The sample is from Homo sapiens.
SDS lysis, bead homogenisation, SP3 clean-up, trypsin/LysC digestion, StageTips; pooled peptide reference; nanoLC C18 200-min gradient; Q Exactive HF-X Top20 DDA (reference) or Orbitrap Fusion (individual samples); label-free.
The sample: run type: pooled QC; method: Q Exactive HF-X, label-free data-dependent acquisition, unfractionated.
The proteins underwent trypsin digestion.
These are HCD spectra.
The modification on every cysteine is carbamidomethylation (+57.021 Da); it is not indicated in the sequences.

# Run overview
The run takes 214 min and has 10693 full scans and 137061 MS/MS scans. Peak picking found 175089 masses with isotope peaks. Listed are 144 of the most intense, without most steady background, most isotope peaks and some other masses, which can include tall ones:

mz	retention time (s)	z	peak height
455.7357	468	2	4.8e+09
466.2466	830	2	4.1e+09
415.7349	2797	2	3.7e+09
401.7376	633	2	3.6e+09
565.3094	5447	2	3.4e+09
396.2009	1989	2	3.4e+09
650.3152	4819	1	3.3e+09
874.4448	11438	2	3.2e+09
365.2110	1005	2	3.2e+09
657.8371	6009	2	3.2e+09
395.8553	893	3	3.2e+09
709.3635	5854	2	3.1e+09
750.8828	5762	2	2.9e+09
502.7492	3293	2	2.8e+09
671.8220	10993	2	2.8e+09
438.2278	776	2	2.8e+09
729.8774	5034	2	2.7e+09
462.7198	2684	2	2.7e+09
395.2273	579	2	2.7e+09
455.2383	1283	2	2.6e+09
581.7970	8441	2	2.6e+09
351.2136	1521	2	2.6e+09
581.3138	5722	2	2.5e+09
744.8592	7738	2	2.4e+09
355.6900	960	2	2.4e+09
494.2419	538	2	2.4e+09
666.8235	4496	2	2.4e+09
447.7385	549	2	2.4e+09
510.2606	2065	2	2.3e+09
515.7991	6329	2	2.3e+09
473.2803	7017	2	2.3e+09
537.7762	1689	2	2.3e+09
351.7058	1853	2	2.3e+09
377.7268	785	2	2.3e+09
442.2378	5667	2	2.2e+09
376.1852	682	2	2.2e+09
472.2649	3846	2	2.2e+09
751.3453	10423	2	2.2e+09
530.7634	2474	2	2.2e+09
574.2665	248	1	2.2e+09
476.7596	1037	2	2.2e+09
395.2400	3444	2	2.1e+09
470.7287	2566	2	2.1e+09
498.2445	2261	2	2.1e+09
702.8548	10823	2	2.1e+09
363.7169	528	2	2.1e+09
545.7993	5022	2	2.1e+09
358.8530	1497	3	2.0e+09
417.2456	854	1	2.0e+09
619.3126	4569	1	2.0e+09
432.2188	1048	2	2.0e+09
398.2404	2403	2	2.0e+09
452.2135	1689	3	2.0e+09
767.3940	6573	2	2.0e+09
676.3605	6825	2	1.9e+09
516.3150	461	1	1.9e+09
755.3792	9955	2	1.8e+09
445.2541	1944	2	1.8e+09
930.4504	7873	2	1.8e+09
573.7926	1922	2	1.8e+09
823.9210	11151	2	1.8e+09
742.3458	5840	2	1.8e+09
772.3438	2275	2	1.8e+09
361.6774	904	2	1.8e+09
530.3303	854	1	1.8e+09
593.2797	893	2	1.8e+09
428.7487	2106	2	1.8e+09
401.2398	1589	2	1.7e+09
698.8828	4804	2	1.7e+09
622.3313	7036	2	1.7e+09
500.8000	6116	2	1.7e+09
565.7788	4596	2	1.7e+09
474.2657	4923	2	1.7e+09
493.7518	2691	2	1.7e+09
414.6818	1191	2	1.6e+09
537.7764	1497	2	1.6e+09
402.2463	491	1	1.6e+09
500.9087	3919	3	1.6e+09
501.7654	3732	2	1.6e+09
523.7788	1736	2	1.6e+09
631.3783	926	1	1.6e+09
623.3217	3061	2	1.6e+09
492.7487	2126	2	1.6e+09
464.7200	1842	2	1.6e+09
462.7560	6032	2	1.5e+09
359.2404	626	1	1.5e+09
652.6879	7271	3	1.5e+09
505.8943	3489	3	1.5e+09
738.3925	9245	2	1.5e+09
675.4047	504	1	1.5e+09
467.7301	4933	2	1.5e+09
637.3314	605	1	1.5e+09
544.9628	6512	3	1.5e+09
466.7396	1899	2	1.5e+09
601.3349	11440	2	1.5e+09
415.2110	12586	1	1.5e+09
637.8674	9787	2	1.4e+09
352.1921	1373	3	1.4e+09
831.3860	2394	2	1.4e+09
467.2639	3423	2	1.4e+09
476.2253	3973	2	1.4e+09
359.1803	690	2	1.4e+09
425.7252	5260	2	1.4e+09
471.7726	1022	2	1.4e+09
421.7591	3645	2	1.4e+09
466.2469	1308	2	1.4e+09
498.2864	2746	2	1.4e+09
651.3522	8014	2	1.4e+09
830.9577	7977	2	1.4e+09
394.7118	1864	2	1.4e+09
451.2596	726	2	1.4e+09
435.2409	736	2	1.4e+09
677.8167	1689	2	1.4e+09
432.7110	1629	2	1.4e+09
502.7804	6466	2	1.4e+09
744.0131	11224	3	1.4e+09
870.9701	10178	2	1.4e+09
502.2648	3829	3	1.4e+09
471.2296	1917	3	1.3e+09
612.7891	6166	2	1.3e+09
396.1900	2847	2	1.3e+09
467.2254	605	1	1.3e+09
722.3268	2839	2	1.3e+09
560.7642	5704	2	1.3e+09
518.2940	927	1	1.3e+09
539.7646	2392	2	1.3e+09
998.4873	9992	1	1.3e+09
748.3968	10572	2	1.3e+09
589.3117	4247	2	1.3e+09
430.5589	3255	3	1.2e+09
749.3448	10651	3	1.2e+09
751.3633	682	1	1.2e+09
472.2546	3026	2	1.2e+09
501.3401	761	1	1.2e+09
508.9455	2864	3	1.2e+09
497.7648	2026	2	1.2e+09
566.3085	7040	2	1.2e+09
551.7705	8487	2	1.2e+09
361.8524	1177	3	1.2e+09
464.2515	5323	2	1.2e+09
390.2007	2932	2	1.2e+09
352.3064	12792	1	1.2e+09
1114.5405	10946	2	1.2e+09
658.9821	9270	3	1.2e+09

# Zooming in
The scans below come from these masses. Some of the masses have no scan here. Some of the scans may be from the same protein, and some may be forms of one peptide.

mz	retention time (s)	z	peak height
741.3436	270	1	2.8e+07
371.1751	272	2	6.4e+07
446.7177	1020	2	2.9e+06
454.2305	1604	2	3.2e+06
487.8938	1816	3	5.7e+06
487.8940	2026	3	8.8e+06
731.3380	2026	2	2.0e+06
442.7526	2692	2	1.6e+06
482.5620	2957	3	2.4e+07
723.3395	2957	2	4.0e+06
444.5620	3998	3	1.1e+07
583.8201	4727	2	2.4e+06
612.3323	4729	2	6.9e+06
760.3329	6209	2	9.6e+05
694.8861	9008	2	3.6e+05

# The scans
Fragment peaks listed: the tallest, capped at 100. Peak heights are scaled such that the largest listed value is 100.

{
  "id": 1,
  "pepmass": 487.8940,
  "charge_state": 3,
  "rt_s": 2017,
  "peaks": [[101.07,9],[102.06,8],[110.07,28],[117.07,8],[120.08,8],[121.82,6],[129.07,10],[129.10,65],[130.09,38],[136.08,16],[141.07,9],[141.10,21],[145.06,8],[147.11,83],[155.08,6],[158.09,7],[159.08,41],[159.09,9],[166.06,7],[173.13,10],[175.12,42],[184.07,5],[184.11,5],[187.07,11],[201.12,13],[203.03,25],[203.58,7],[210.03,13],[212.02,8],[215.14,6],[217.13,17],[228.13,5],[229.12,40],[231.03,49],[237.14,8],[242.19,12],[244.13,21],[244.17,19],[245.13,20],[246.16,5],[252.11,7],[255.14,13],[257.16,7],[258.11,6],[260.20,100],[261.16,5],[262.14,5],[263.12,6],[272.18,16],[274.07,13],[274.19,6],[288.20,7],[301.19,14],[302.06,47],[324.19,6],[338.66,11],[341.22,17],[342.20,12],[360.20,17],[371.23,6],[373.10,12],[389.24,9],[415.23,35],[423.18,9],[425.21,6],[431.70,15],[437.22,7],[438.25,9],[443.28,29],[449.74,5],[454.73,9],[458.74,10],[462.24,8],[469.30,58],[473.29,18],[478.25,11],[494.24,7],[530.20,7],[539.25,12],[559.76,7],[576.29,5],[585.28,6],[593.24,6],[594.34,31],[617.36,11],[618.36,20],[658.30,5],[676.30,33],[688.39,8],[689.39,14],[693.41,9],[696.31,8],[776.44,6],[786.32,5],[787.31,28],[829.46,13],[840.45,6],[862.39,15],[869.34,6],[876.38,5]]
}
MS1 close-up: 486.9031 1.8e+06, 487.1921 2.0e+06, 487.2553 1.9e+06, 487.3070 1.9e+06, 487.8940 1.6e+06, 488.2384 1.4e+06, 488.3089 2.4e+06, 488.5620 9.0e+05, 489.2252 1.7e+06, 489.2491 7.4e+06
Annotation:
m/z 147.11: y1 +K
m/z 244.17: y2 +P
m/z 301.19: y3 +G
m/z 438.25: y4 +H
m/z 594.34: y6 +GV
m/z 693.41: y7 +V
m/z 840.45: y8 +M[Oxidation]
m/z 494.24: y9²⁺ +M[Oxidation]
m/z 559.76: y10²⁺ +M
m/z 129.07: b2 +AG
m/z 129.10: y1-H2O
m/z 130.09: y1-NH3
m/z 776.44: y8-CH4SO
m/z 462.24: y9-CH4SO²⁺
m/z 658.30: y12-H2O²⁺
m/z 101.07: a2
m/z 110.07: immonium H
Sequences that fit:
  AGTNMM[Oxidation]M[Oxidation]VGVHGPK 85%
  AGTNM[Oxidation]MM[Oxidation]VGVHGPK 10%
The peaks do not settle the modification site.
Protein: Filamin-C (FLNC, Q14315)

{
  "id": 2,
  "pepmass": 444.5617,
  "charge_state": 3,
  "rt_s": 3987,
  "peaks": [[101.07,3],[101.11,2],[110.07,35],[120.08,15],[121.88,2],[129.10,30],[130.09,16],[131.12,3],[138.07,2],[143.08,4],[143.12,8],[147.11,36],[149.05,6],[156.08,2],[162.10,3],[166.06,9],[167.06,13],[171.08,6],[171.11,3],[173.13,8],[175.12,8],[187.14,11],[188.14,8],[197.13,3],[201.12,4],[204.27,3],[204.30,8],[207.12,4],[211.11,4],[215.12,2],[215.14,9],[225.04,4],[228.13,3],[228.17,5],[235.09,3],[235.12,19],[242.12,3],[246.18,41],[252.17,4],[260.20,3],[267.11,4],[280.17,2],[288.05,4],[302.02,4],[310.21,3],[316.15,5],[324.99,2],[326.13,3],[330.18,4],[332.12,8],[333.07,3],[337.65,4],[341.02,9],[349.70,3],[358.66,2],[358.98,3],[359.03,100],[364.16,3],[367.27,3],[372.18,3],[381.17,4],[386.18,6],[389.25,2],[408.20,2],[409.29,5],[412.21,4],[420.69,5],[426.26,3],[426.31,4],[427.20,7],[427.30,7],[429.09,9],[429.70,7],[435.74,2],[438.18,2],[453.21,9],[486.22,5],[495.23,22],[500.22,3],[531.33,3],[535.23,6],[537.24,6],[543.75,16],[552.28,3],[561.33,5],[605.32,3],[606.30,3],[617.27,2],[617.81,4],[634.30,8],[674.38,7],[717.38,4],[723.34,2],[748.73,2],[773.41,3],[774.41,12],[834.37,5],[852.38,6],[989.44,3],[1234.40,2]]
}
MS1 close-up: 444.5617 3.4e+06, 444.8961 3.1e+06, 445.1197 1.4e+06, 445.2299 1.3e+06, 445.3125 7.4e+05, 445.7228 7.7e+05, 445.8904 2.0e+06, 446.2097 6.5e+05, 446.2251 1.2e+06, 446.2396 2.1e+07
Annotation:
m/z 147.11: y1 +K
m/z 246.18: y2 +V
m/z 561.33: y5 +SID
m/z 349.70: y6²⁺ +H
m/z 617.81: y11²⁺
m/z 412.21: y11³⁺
m/z 235.12: b2 +PH
m/z 364.16: b3 +E
m/z 535.23: b5 +NG
m/z 634.30: b6 +V
m/z 386.18: b7²⁺ +H
m/z 429.70: b8²⁺ +S
m/z 543.75: b10²⁺ +ID
m/z 129.10: y1-H2O
m/z 130.09: y1-NH3
m/z 228.17: y2-H2O
m/z 617.27: b6-NH3
m/z 420.69: b8-H2O²⁺
m/z 207.12: a2
m/z 606.30: a6
m/z 316.15: SID internal
m/z 408.20: NGVH internal
m/z 438.18: HENG internal
m/z 453.21: HSID internal
m/z 101.11: immonium K
m/z 110.07: immonium H
Sequences that fit:
  PHENGVHSIDVK 99%
Protein: Filamin-C (FLNC, Q14315)

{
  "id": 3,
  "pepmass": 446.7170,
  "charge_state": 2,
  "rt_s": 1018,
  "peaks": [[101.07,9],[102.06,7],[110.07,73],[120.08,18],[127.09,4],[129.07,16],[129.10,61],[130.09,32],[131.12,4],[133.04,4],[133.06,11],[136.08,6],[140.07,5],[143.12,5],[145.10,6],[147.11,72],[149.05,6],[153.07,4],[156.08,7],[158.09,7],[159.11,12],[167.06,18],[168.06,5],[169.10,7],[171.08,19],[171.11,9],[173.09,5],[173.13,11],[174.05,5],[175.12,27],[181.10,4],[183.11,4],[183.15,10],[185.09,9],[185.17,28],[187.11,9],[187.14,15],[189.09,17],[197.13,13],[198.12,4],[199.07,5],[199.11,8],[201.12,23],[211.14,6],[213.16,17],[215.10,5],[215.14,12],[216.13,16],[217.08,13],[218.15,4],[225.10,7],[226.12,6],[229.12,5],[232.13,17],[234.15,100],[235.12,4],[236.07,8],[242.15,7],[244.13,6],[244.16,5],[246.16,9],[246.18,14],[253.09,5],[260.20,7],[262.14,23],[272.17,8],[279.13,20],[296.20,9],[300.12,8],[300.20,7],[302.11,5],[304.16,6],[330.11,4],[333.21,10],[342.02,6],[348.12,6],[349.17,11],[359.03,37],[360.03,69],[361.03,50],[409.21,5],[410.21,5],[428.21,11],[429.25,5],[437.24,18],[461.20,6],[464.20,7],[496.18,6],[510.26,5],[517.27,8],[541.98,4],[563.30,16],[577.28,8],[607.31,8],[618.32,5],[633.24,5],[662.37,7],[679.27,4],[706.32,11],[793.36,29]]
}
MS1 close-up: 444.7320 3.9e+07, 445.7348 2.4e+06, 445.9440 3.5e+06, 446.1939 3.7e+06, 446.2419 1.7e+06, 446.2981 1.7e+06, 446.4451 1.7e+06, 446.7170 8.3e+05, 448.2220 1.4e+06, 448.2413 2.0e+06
Annotation:
m/z 147.11: y1 +K
m/z 262.14: y2 +D
m/z 349.17: y3 +S
m/z 464.20: y4 +D
m/z 577.28: y5 +L
m/z 706.32: y6 +E
m/z 793.36: y7 +S
m/z 187.11: b2 +VS
m/z 129.10: y1-H2O
m/z 130.09: y1-NH3
m/z 244.13: y2-H2O
m/z 169.10: b2-H2O
m/z 159.11: a2
m/z 102.06: immonium E
Sequences that fit:
  VSELDSDK 99%
Protein: Filamin-C (FLNC, Q14315)

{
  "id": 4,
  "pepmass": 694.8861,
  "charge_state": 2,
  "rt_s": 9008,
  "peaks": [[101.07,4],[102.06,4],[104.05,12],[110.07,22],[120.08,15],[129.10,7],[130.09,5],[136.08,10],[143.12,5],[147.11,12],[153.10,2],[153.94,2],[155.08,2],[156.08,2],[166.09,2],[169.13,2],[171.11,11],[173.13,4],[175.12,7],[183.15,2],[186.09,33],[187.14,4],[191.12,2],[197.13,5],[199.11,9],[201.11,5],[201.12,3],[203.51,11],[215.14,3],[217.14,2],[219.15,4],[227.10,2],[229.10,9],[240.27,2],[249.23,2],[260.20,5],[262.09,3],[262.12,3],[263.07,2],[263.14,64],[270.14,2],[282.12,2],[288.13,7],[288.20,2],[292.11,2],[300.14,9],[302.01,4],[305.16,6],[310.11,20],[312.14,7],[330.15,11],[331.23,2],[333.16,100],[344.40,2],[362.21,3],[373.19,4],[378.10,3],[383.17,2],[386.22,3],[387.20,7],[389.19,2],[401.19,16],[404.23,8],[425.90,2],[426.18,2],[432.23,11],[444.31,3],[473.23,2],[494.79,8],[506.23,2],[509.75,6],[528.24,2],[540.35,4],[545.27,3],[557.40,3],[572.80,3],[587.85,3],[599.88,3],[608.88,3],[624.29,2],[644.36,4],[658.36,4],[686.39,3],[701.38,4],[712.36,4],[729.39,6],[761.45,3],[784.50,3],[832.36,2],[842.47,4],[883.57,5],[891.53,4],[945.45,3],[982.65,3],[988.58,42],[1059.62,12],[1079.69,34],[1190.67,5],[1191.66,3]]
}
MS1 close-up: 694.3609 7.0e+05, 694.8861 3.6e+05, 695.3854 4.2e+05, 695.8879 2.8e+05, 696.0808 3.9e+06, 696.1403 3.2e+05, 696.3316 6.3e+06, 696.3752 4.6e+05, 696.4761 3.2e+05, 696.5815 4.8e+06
Annotation:
m/z 147.11: y1 +K
m/z 260.20: y2 +I
m/z 331.23: y3 +A
m/z 444.31: y4 +I
m/z 557.40: y5 +L
m/z 891.53: y8 +GNY
m/z 988.58: y9 +P
m/z 494.79: y9²⁺
m/z 1059.62: y10 +A
m/z 1190.67: y11 +M
m/z 644.36: y12²⁺ +P
m/z 199.11: b2 +TP
m/z 330.15: b3 +M
m/z 401.19: b4 +A
m/z 832.36: b8
m/z 945.45: b9 +L
m/z 129.10: y1-H2O
m/z 130.09: y1-NH3
m/z 312.14: b3-H2O
m/z 383.17: b4-H2O
m/z 171.11: a2
m/z 373.19: a4
m/z 300.14: PMA internal
m/z 545.27: PGNYL internal
m/z 658.36: PGNYLI internal
m/z 104.05: immonium M
m/z 136.08: immonium Y
Sequences that fit:
  TPMAPGNYLIAIK 99%
Protein: Filamin-C (FLNC, Q14315)

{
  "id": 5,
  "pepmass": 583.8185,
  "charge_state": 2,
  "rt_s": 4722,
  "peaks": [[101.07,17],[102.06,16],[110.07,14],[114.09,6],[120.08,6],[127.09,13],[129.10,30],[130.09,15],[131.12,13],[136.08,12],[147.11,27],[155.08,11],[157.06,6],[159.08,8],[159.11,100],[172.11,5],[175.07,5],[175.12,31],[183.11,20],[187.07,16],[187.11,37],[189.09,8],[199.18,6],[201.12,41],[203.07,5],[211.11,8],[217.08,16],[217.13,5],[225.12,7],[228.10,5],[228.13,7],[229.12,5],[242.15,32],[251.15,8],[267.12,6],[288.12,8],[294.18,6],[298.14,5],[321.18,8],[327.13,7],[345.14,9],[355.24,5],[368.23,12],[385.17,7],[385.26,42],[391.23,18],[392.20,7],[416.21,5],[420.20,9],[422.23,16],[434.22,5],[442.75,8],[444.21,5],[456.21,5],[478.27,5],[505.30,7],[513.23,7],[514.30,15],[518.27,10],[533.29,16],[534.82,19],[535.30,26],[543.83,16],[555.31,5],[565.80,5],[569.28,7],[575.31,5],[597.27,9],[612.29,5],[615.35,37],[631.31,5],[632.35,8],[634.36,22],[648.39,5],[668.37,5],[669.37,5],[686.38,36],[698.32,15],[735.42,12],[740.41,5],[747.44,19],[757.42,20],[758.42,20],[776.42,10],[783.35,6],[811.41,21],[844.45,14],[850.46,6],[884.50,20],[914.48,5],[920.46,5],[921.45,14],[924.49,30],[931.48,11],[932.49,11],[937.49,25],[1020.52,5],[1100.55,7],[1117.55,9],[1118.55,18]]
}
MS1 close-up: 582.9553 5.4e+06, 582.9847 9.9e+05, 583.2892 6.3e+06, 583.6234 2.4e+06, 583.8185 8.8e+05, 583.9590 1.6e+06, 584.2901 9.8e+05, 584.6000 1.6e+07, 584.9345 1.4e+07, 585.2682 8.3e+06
Annotation:
m/z 147.11: y1 +K
m/z 294.18: y2 +F
m/z 391.23: y3 +P
m/z 478.27: y4 +S
m/z 634.36: y6 +VG
m/z 747.44: y7 +I
m/z 884.50: y8 +H
m/z 442.75: y8²⁺
m/z 555.31: y10²⁺ +PQ
m/z 155.08: b2 +GP
m/z 420.20: b4 +QH
m/z 533.29: b5 +I
m/z 632.35: b6 +V
m/z 1020.52: b10
m/z 129.10: y1-H2O
m/z 130.09: y1-NH3
m/z 127.09: a2
m/z 575.31: prec-NH3²⁺
m/z 101.07: immonium Q
m/z 110.07: immonium H
m/z 120.08: immonium F
Sequences that fit:
  GPQHIVGSPFK 99%
Protein: Filamin-C (FLNC, Q14315)

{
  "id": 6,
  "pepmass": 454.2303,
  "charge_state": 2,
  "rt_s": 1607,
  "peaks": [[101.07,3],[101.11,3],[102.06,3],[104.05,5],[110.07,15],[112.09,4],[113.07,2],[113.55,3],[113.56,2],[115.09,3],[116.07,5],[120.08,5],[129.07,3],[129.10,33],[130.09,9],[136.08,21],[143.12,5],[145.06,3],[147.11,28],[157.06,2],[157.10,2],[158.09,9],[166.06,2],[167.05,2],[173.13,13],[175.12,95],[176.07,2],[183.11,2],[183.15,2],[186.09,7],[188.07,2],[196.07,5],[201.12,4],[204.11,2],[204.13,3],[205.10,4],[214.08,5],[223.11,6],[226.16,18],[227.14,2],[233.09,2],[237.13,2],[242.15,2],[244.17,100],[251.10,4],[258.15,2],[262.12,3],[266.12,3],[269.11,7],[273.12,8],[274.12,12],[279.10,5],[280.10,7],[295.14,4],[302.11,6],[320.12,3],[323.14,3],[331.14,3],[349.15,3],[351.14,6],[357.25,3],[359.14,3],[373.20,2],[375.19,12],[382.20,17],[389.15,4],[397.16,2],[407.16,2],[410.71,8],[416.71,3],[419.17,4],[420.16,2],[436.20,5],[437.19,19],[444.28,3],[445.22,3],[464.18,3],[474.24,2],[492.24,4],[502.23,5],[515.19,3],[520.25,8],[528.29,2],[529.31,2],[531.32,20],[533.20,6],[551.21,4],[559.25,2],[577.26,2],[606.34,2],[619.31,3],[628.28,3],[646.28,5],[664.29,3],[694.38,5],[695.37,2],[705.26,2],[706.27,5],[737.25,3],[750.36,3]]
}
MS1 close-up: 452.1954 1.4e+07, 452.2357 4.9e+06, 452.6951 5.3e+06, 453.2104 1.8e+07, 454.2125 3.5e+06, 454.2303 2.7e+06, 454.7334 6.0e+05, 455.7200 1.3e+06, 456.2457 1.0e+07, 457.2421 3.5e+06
Annotation:
m/z 147.11: y1 +K
m/z 244.17: y2 +P
m/z 357.25: y3 +I
m/z 444.28: y4 +S
m/z 531.32: y5 +S
m/z 694.38: y6 +Y
m/z 382.20: y7²⁺ +S[Dehydrated]
m/z 145.06: b2 +GS
m/z 214.08: b3 +S[Dehydrated]
m/z 464.18: b5 +YS
m/z 551.21: b6 +S
m/z 664.29: b7 +I
m/z 129.10: y1-H2O
m/z 130.09: y1-NH3
m/z 226.16: y2-H2O
m/z 227.14: y2-NH3
m/z 373.20: y7-H2O²⁺
m/z 416.71: y8-H2O²⁺
m/z 196.07: b3-H2O
m/z 359.14: b4-H2O
m/z 533.20: b6-H2O
m/z 646.28: b7-H2O
m/z 186.09: a3
m/z 445.22: prec-H2O²⁺
m/z 302.11: SS[Dehydrated]Y-H2O internal
m/z 320.12: SS[Dehydrated]Y internal
m/z 407.16: SS[Dehydrated]YS internal
m/z 101.11: immonium K
m/z 136.08: immonium Y
Sequences that fit:
  GSS[Dehydrated]YSSIPK 85%
  GS[Dehydrated]SYSSIPK 5%
The peaks do not settle the modification site.
Protein: Filamin-C (FLNC, Q14315)

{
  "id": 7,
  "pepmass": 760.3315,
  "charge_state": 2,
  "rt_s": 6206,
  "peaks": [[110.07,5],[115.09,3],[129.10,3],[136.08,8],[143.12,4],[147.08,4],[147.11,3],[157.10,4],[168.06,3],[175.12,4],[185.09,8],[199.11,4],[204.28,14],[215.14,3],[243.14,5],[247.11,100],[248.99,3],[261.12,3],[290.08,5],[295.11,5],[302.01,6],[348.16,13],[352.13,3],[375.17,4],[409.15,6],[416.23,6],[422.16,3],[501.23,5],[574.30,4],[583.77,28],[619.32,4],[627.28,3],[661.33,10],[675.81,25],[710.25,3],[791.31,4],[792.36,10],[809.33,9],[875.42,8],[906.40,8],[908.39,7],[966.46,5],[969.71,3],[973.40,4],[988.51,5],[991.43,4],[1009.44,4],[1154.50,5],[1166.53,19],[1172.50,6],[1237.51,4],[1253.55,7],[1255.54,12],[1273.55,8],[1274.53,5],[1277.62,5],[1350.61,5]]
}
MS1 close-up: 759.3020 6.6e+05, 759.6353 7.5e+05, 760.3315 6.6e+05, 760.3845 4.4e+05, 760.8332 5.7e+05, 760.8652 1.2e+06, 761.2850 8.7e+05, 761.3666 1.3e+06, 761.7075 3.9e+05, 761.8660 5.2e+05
Annotation:
m/z 247.11: y2 +PM
m/z 348.16: y3 +T
m/z 290.08: b2 +EC
m/z 710.25: b6
m/z 809.33: b7 +V
m/z 908.39: b8 +V
m/z 1009.44: b9 +T
m/z 1172.50: b10 +Y
m/z 1273.55: b11 +T
m/z 791.31: b7-H2O
m/z 991.43: b9-H2O
m/z 1154.50: b10-H2O
m/z 1255.54: b11-H2O
m/z 199.11: TP internal
m/z 619.32: PEGHVV internal
m/z 110.07: immonium H
m/z 136.08: immonium Y
Sequences that fit:
  ECPEGHVVTYTPM 99%
Protein: Filamin-C (FLNC, Q14315)

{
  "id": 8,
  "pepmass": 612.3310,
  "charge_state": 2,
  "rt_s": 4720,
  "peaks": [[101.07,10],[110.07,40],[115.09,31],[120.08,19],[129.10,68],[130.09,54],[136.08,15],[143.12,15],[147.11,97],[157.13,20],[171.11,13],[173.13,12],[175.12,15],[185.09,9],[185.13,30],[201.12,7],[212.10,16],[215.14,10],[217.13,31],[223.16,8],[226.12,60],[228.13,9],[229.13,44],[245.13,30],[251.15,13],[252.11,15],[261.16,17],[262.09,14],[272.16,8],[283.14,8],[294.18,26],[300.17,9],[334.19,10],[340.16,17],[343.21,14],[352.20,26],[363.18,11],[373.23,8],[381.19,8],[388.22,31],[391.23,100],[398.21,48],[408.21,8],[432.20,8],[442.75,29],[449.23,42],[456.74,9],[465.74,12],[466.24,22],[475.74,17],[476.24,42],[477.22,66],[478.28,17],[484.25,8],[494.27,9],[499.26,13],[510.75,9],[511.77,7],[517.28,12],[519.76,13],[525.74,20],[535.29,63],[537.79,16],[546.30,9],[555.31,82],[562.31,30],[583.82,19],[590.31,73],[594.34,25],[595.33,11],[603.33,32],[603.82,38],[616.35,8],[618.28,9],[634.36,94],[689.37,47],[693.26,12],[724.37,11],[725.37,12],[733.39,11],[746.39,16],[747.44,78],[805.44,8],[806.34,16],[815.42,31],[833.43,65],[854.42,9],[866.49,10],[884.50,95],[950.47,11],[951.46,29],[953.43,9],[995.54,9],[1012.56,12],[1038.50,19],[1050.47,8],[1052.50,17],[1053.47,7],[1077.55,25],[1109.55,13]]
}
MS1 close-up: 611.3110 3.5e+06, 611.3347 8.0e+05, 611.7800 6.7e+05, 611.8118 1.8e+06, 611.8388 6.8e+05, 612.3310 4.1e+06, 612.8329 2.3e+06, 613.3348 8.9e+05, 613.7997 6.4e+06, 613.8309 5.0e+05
Relative to scan 5, the neutral mass is about 57.03 Da heavier. The two peak together, so the shorter may have broken off the longer in the ion source. The peaks in common include that scan's y1, y2, y3, y6, y7, y8, y8²⁺ and y10²⁺. Moved by the same mass: scan 5's b2 to 212.10 (b3 here), b4 to 477.22 (b5 here), b5 to 590.31 (b6 here), b6 to 689.37 (b7 here), b10 to 1077.55 (b11 here).
Annotation:
m/z 147.11: y1 +K
m/z 294.18: y2 +F
m/z 391.23: y3 +P
m/z 535.29: y5 +GS
m/z 634.36: y6 +V
m/z 747.44: y7 +I
m/z 884.50: y8 +H
m/z 442.75: y8²⁺
m/z 1012.56: y9 +Q
m/z 555.31: y10²⁺ +P
m/z 583.82: y11²⁺ +G
m/z 212.10: b3 +GGP
m/z 340.16: b4 +Q
m/z 477.22: b5 +H
m/z 590.31: b6 +I
m/z 689.37: b7 +V
m/z 746.39: b8 +G
m/z 833.43: b9 +S
m/z 465.74: b10²⁺ +P
m/z 1077.55: b11 +F
m/z 129.10: y1-H2O
m/z 130.09: y1-NH3
m/z 373.23: y3-H2O
m/z 517.28: y5-H2O
m/z 866.49: y8-H2O
m/z 995.54: y9-NH3
m/z 546.30: y10-H2O²⁺
m/z 815.42: b9-H2O
m/z 408.21: b9-H2O²⁺
m/z 456.74: b10-H2O²⁺
m/z 449.23: a5
m/z 562.31: a6
m/z 805.44: a9
m/z 603.33: prec-H2O²⁺
m/z 603.82: prec-NH3²⁺
m/z 185.09: SP internal
m/z 217.13: PF-CO internal
m/z 223.16: HI-CO internal
m/z 226.12: PQ internal
m/z 245.13: PF internal
m/z 251.15: HI internal
m/z 283.14: GPQ internal
m/z 363.18: PQH internal
m/z 478.28: QHIV internal
m/z 101.07: immonium Q
m/z 110.07: immonium H
m/z 120.08: immonium F
Sequences that fit:
  GGPQHIVGSPFK 99%
Protein: Filamin-C (FLNC, Q14315)

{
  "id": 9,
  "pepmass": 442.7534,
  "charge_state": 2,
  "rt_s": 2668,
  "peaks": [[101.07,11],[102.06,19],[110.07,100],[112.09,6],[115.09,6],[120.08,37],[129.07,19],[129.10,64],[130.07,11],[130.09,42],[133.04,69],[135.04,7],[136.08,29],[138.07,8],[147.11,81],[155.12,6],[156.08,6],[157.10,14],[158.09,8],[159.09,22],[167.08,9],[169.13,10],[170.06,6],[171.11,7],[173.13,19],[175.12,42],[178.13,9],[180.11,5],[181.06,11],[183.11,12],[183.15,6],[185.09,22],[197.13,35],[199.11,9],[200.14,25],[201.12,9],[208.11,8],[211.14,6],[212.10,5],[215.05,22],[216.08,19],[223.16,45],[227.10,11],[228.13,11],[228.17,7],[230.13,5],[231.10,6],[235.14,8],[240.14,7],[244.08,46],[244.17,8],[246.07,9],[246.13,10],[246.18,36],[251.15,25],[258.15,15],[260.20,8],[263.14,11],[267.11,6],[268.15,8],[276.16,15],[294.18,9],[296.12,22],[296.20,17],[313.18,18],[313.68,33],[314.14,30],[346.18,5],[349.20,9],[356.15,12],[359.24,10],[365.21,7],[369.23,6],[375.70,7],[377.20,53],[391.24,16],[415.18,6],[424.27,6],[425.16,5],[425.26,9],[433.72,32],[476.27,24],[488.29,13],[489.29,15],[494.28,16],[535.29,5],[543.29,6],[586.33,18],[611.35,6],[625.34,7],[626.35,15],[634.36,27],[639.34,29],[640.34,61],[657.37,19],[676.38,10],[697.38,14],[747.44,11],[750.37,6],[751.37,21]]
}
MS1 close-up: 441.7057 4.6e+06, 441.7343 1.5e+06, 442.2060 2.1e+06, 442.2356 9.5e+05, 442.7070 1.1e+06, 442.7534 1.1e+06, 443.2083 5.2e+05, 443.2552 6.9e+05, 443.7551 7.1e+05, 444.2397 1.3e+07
Compared with scan 5, this peptide measures about 282.13 Da lighter. Shared peaks include scan 5's y1, y2, y3, y6 and y7. Shifted by that mass: scan 5's b5 to 251.15 (b2 here).
Annotation:
m/z 147.11: y1 +K
m/z 294.18: y2 +F
m/z 391.24: y3 +P
m/z 535.29: y5 +GS
m/z 634.36: y6 +V
m/z 747.44: y7 +I
m/z 251.15: b2 +HI
m/z 494.28: b5 +VGS
m/z 129.10: y1-H2O
m/z 130.09: y1-NH3
m/z 223.16: a2
m/z 110.07: immonium H
m/z 120.08: immonium F
Sequences that fit:
  HIVGSPFK 99%
Protein: Filamin-C (FLNC, Q14315) (or a close relative)

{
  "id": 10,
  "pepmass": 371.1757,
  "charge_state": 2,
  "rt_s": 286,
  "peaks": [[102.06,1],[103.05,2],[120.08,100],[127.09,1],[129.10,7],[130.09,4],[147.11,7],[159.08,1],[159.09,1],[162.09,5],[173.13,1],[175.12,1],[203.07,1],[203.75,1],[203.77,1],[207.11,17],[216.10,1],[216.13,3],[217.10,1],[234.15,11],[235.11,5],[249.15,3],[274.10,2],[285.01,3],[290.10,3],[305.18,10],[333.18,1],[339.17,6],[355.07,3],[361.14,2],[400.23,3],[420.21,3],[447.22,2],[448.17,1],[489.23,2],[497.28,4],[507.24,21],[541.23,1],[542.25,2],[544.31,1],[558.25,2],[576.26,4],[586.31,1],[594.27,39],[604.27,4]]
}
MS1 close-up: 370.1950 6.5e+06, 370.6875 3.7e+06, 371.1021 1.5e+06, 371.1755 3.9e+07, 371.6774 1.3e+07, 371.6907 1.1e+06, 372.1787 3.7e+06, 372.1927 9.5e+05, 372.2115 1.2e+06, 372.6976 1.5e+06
Annotation:
m/z 147.11: y1 +K
m/z 234.15: y2 +S
m/z 305.18: y3 +A
m/z 420.21: y4 +D
m/z 507.24: y5 +S
m/z 594.27: y6 +S
m/z 235.11: b2 +FS
m/z 129.10: y1-H2O
m/z 130.09: y1-NH3
m/z 216.13: y2-H2O
m/z 489.23: y5-H2O
m/z 576.26: y6-H2O
m/z 217.10: b2-H2O
m/z 207.11: a2
m/z 159.08: AS internal
m/z 203.07: SD internal
m/z 274.10: SDA internal
m/z 290.10: SSD internal
m/z 361.14: SSDA internal
m/z 120.08: immonium F
Sequences that fit:
  FSSDASK 99%
Protein: Filamin-C (FLNC, Q14315)

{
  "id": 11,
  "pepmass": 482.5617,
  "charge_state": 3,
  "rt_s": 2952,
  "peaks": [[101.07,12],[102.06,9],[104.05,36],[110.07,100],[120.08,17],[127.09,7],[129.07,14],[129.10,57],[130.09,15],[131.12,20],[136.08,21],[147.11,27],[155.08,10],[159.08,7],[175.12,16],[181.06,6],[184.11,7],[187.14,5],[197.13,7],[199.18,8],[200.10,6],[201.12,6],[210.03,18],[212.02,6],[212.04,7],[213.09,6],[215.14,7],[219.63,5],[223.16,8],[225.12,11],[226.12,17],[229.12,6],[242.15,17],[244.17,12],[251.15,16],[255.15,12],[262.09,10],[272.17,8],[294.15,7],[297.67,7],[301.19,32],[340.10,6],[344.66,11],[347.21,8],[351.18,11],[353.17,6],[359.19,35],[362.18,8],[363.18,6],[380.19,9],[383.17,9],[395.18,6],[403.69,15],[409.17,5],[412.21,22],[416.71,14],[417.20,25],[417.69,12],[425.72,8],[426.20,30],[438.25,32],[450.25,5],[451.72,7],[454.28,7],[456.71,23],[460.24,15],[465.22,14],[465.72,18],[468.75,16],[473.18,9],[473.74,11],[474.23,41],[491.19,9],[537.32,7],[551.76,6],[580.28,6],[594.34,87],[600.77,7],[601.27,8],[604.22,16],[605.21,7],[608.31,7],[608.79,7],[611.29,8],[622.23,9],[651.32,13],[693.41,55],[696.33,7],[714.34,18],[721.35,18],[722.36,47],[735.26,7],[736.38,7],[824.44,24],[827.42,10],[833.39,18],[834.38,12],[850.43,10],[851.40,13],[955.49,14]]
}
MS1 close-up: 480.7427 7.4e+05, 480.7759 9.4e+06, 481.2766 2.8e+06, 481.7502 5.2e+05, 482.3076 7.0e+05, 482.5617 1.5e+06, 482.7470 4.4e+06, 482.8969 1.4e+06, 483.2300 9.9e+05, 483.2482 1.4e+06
Against scan 1, this peptide measures about 16.00 Da lighter. Recurring here: scan 1's b2, y1, y2, y3, y4, y6 and y7. Shifted by that mass, divided by the ion's charge: that scan's y8 to 824.44, y10²⁺ to 551.76.
Annotation:
m/z 147.11: y1 +K
m/z 244.17: y2 +P
m/z 301.19: y3 +G
m/z 438.25: y4 +H
m/z 219.63: y4²⁺
m/z 537.32: y5 +V
m/z 594.34: y6 +G
m/z 297.67: y6²⁺
m/z 693.41: y7 +V
m/z 347.21: y7²⁺
m/z 824.44: y8 +M
m/z 955.49: y9 +M
m/z 551.76: y10²⁺ +M[Oxidation]
m/z 608.79: y11²⁺ +N
m/z 129.07: b2 +AG
m/z 491.19: b5 +TNM[Oxidation]
m/z 622.23: b6 +M
m/z 129.10: y1-H2O
m/z 130.09: y1-NH3
m/z 473.18: b5-H2O
m/z 604.22: b6-H2O
m/z 605.21: b6-NH3
m/z 101.07: a2
m/z 351.18: GVHG internal
m/z 104.05: immonium M
m/z 110.07: immonium H
Sequences that fit:
  AGTNM[Oxidation]MMVGVHGPK 98%
Protein: Filamin-C (FLNC, Q14315)

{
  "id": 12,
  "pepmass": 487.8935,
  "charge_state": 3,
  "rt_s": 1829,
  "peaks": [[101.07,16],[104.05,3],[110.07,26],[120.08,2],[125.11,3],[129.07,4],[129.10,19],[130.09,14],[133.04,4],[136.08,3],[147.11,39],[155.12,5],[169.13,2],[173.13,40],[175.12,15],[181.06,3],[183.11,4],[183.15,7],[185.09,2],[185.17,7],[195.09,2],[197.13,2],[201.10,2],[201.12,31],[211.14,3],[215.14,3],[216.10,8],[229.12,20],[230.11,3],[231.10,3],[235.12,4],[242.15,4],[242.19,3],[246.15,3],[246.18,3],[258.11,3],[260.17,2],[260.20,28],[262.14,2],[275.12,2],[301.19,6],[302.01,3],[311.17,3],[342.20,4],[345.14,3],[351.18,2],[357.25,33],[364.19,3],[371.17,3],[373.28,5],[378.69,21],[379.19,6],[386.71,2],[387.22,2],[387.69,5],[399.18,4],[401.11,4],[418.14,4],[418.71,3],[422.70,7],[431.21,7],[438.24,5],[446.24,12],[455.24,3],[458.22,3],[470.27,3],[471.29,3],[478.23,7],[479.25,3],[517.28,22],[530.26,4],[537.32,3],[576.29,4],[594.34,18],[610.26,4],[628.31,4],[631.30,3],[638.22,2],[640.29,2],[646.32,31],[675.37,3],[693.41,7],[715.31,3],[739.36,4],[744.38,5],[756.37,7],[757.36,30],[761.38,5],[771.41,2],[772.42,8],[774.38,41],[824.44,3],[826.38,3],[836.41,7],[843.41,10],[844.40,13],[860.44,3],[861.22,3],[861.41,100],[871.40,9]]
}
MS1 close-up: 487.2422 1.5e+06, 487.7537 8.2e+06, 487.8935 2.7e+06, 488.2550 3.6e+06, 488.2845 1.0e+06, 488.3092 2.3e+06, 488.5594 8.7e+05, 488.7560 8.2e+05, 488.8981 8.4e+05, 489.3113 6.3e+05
Same precursor as scan 1, but 3 min earlier. A modification may sit on another residue here, which would move the fragments between the two sites. Shared peaks include that scan's b2, y1, y3, y4, y6 and y7.
Annotation:
m/z 147.11: y1 +K
m/z 301.19: y3 +GP
m/z 438.24: y4 +H
m/z 537.32: y5 +V
m/z 594.34: y6 +G
m/z 693.41: y7 +V
m/z 824.44: y8 +M
m/z 129.07: b2 +AG
m/z 230.11: b3 +T
m/z 638.22: b6 +NM[Oxidation]M[Oxidation]
m/z 129.10: y1-H2O
m/z 130.09: y1-NH3
m/z 101.07: a2
m/z 104.05: immonium M
m/z 110.07: immonium H
Sequences that fit:
  AGTNM[Oxidation]M[Oxidation]MVGVHGPK 90%
Protein: Filamin-C (FLNC, Q14315)
Probably co-isolated: LSQECPIK, charge 2, m/z 487.75; its peaks: b2 201.12, y2 260.20, y3 357.25, b4 458.22, y4 517.28, y5 646.32, y6 774.38, y7 861.41

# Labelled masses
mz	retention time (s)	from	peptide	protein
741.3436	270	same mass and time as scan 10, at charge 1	FSSDASK	FLNC
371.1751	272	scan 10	FSSDASK	FLNC
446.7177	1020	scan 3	VSELDSDK	FLNC
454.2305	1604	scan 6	GSS[Dehydrated]YSSIPK (site uncertain)	FLNC
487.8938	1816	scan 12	AGTNM[Oxidation]M[Oxidation]MVGVHGPK	FLNC
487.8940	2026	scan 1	AGTNMM[Oxidation]M[Oxidation]VGVHGPK (site uncertain)	FLNC
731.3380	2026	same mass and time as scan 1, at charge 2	AGTNMM[Oxidation]M[Oxidation]VGVHGPK (site uncertain)	FLNC
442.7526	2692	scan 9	HIVGSPFK	FLNC (or a close relative)
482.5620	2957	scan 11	AGTNM[Oxidation]MMVGVHGPK	FLNC
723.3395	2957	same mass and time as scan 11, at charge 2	AGTNM[Oxidation]MMVGVHGPK	FLNC
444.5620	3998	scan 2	PHENGVHSIDVK	FLNC
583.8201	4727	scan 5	GPQHIVGSPFK	FLNC
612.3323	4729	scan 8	GGPQHIVGSPFK	FLNC
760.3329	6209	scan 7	ECPEGHVVTYTPM	FLNC
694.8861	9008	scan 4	TPMAPGNYLIAIK	FLNC

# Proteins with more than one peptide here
- Scans 1, 2, 3, 4, 5, 6, 7, 8, 9, 10, 11 and 12: 10 peptides of Filamin-C (FLNC, Q14315). These scans cover residues 2456-2463, 2470-2481, 2554-2576, 2578-2589, 2622-2637 and 2663-2676 of its 2725 residues. 1 of the peptides could also come from a close relative.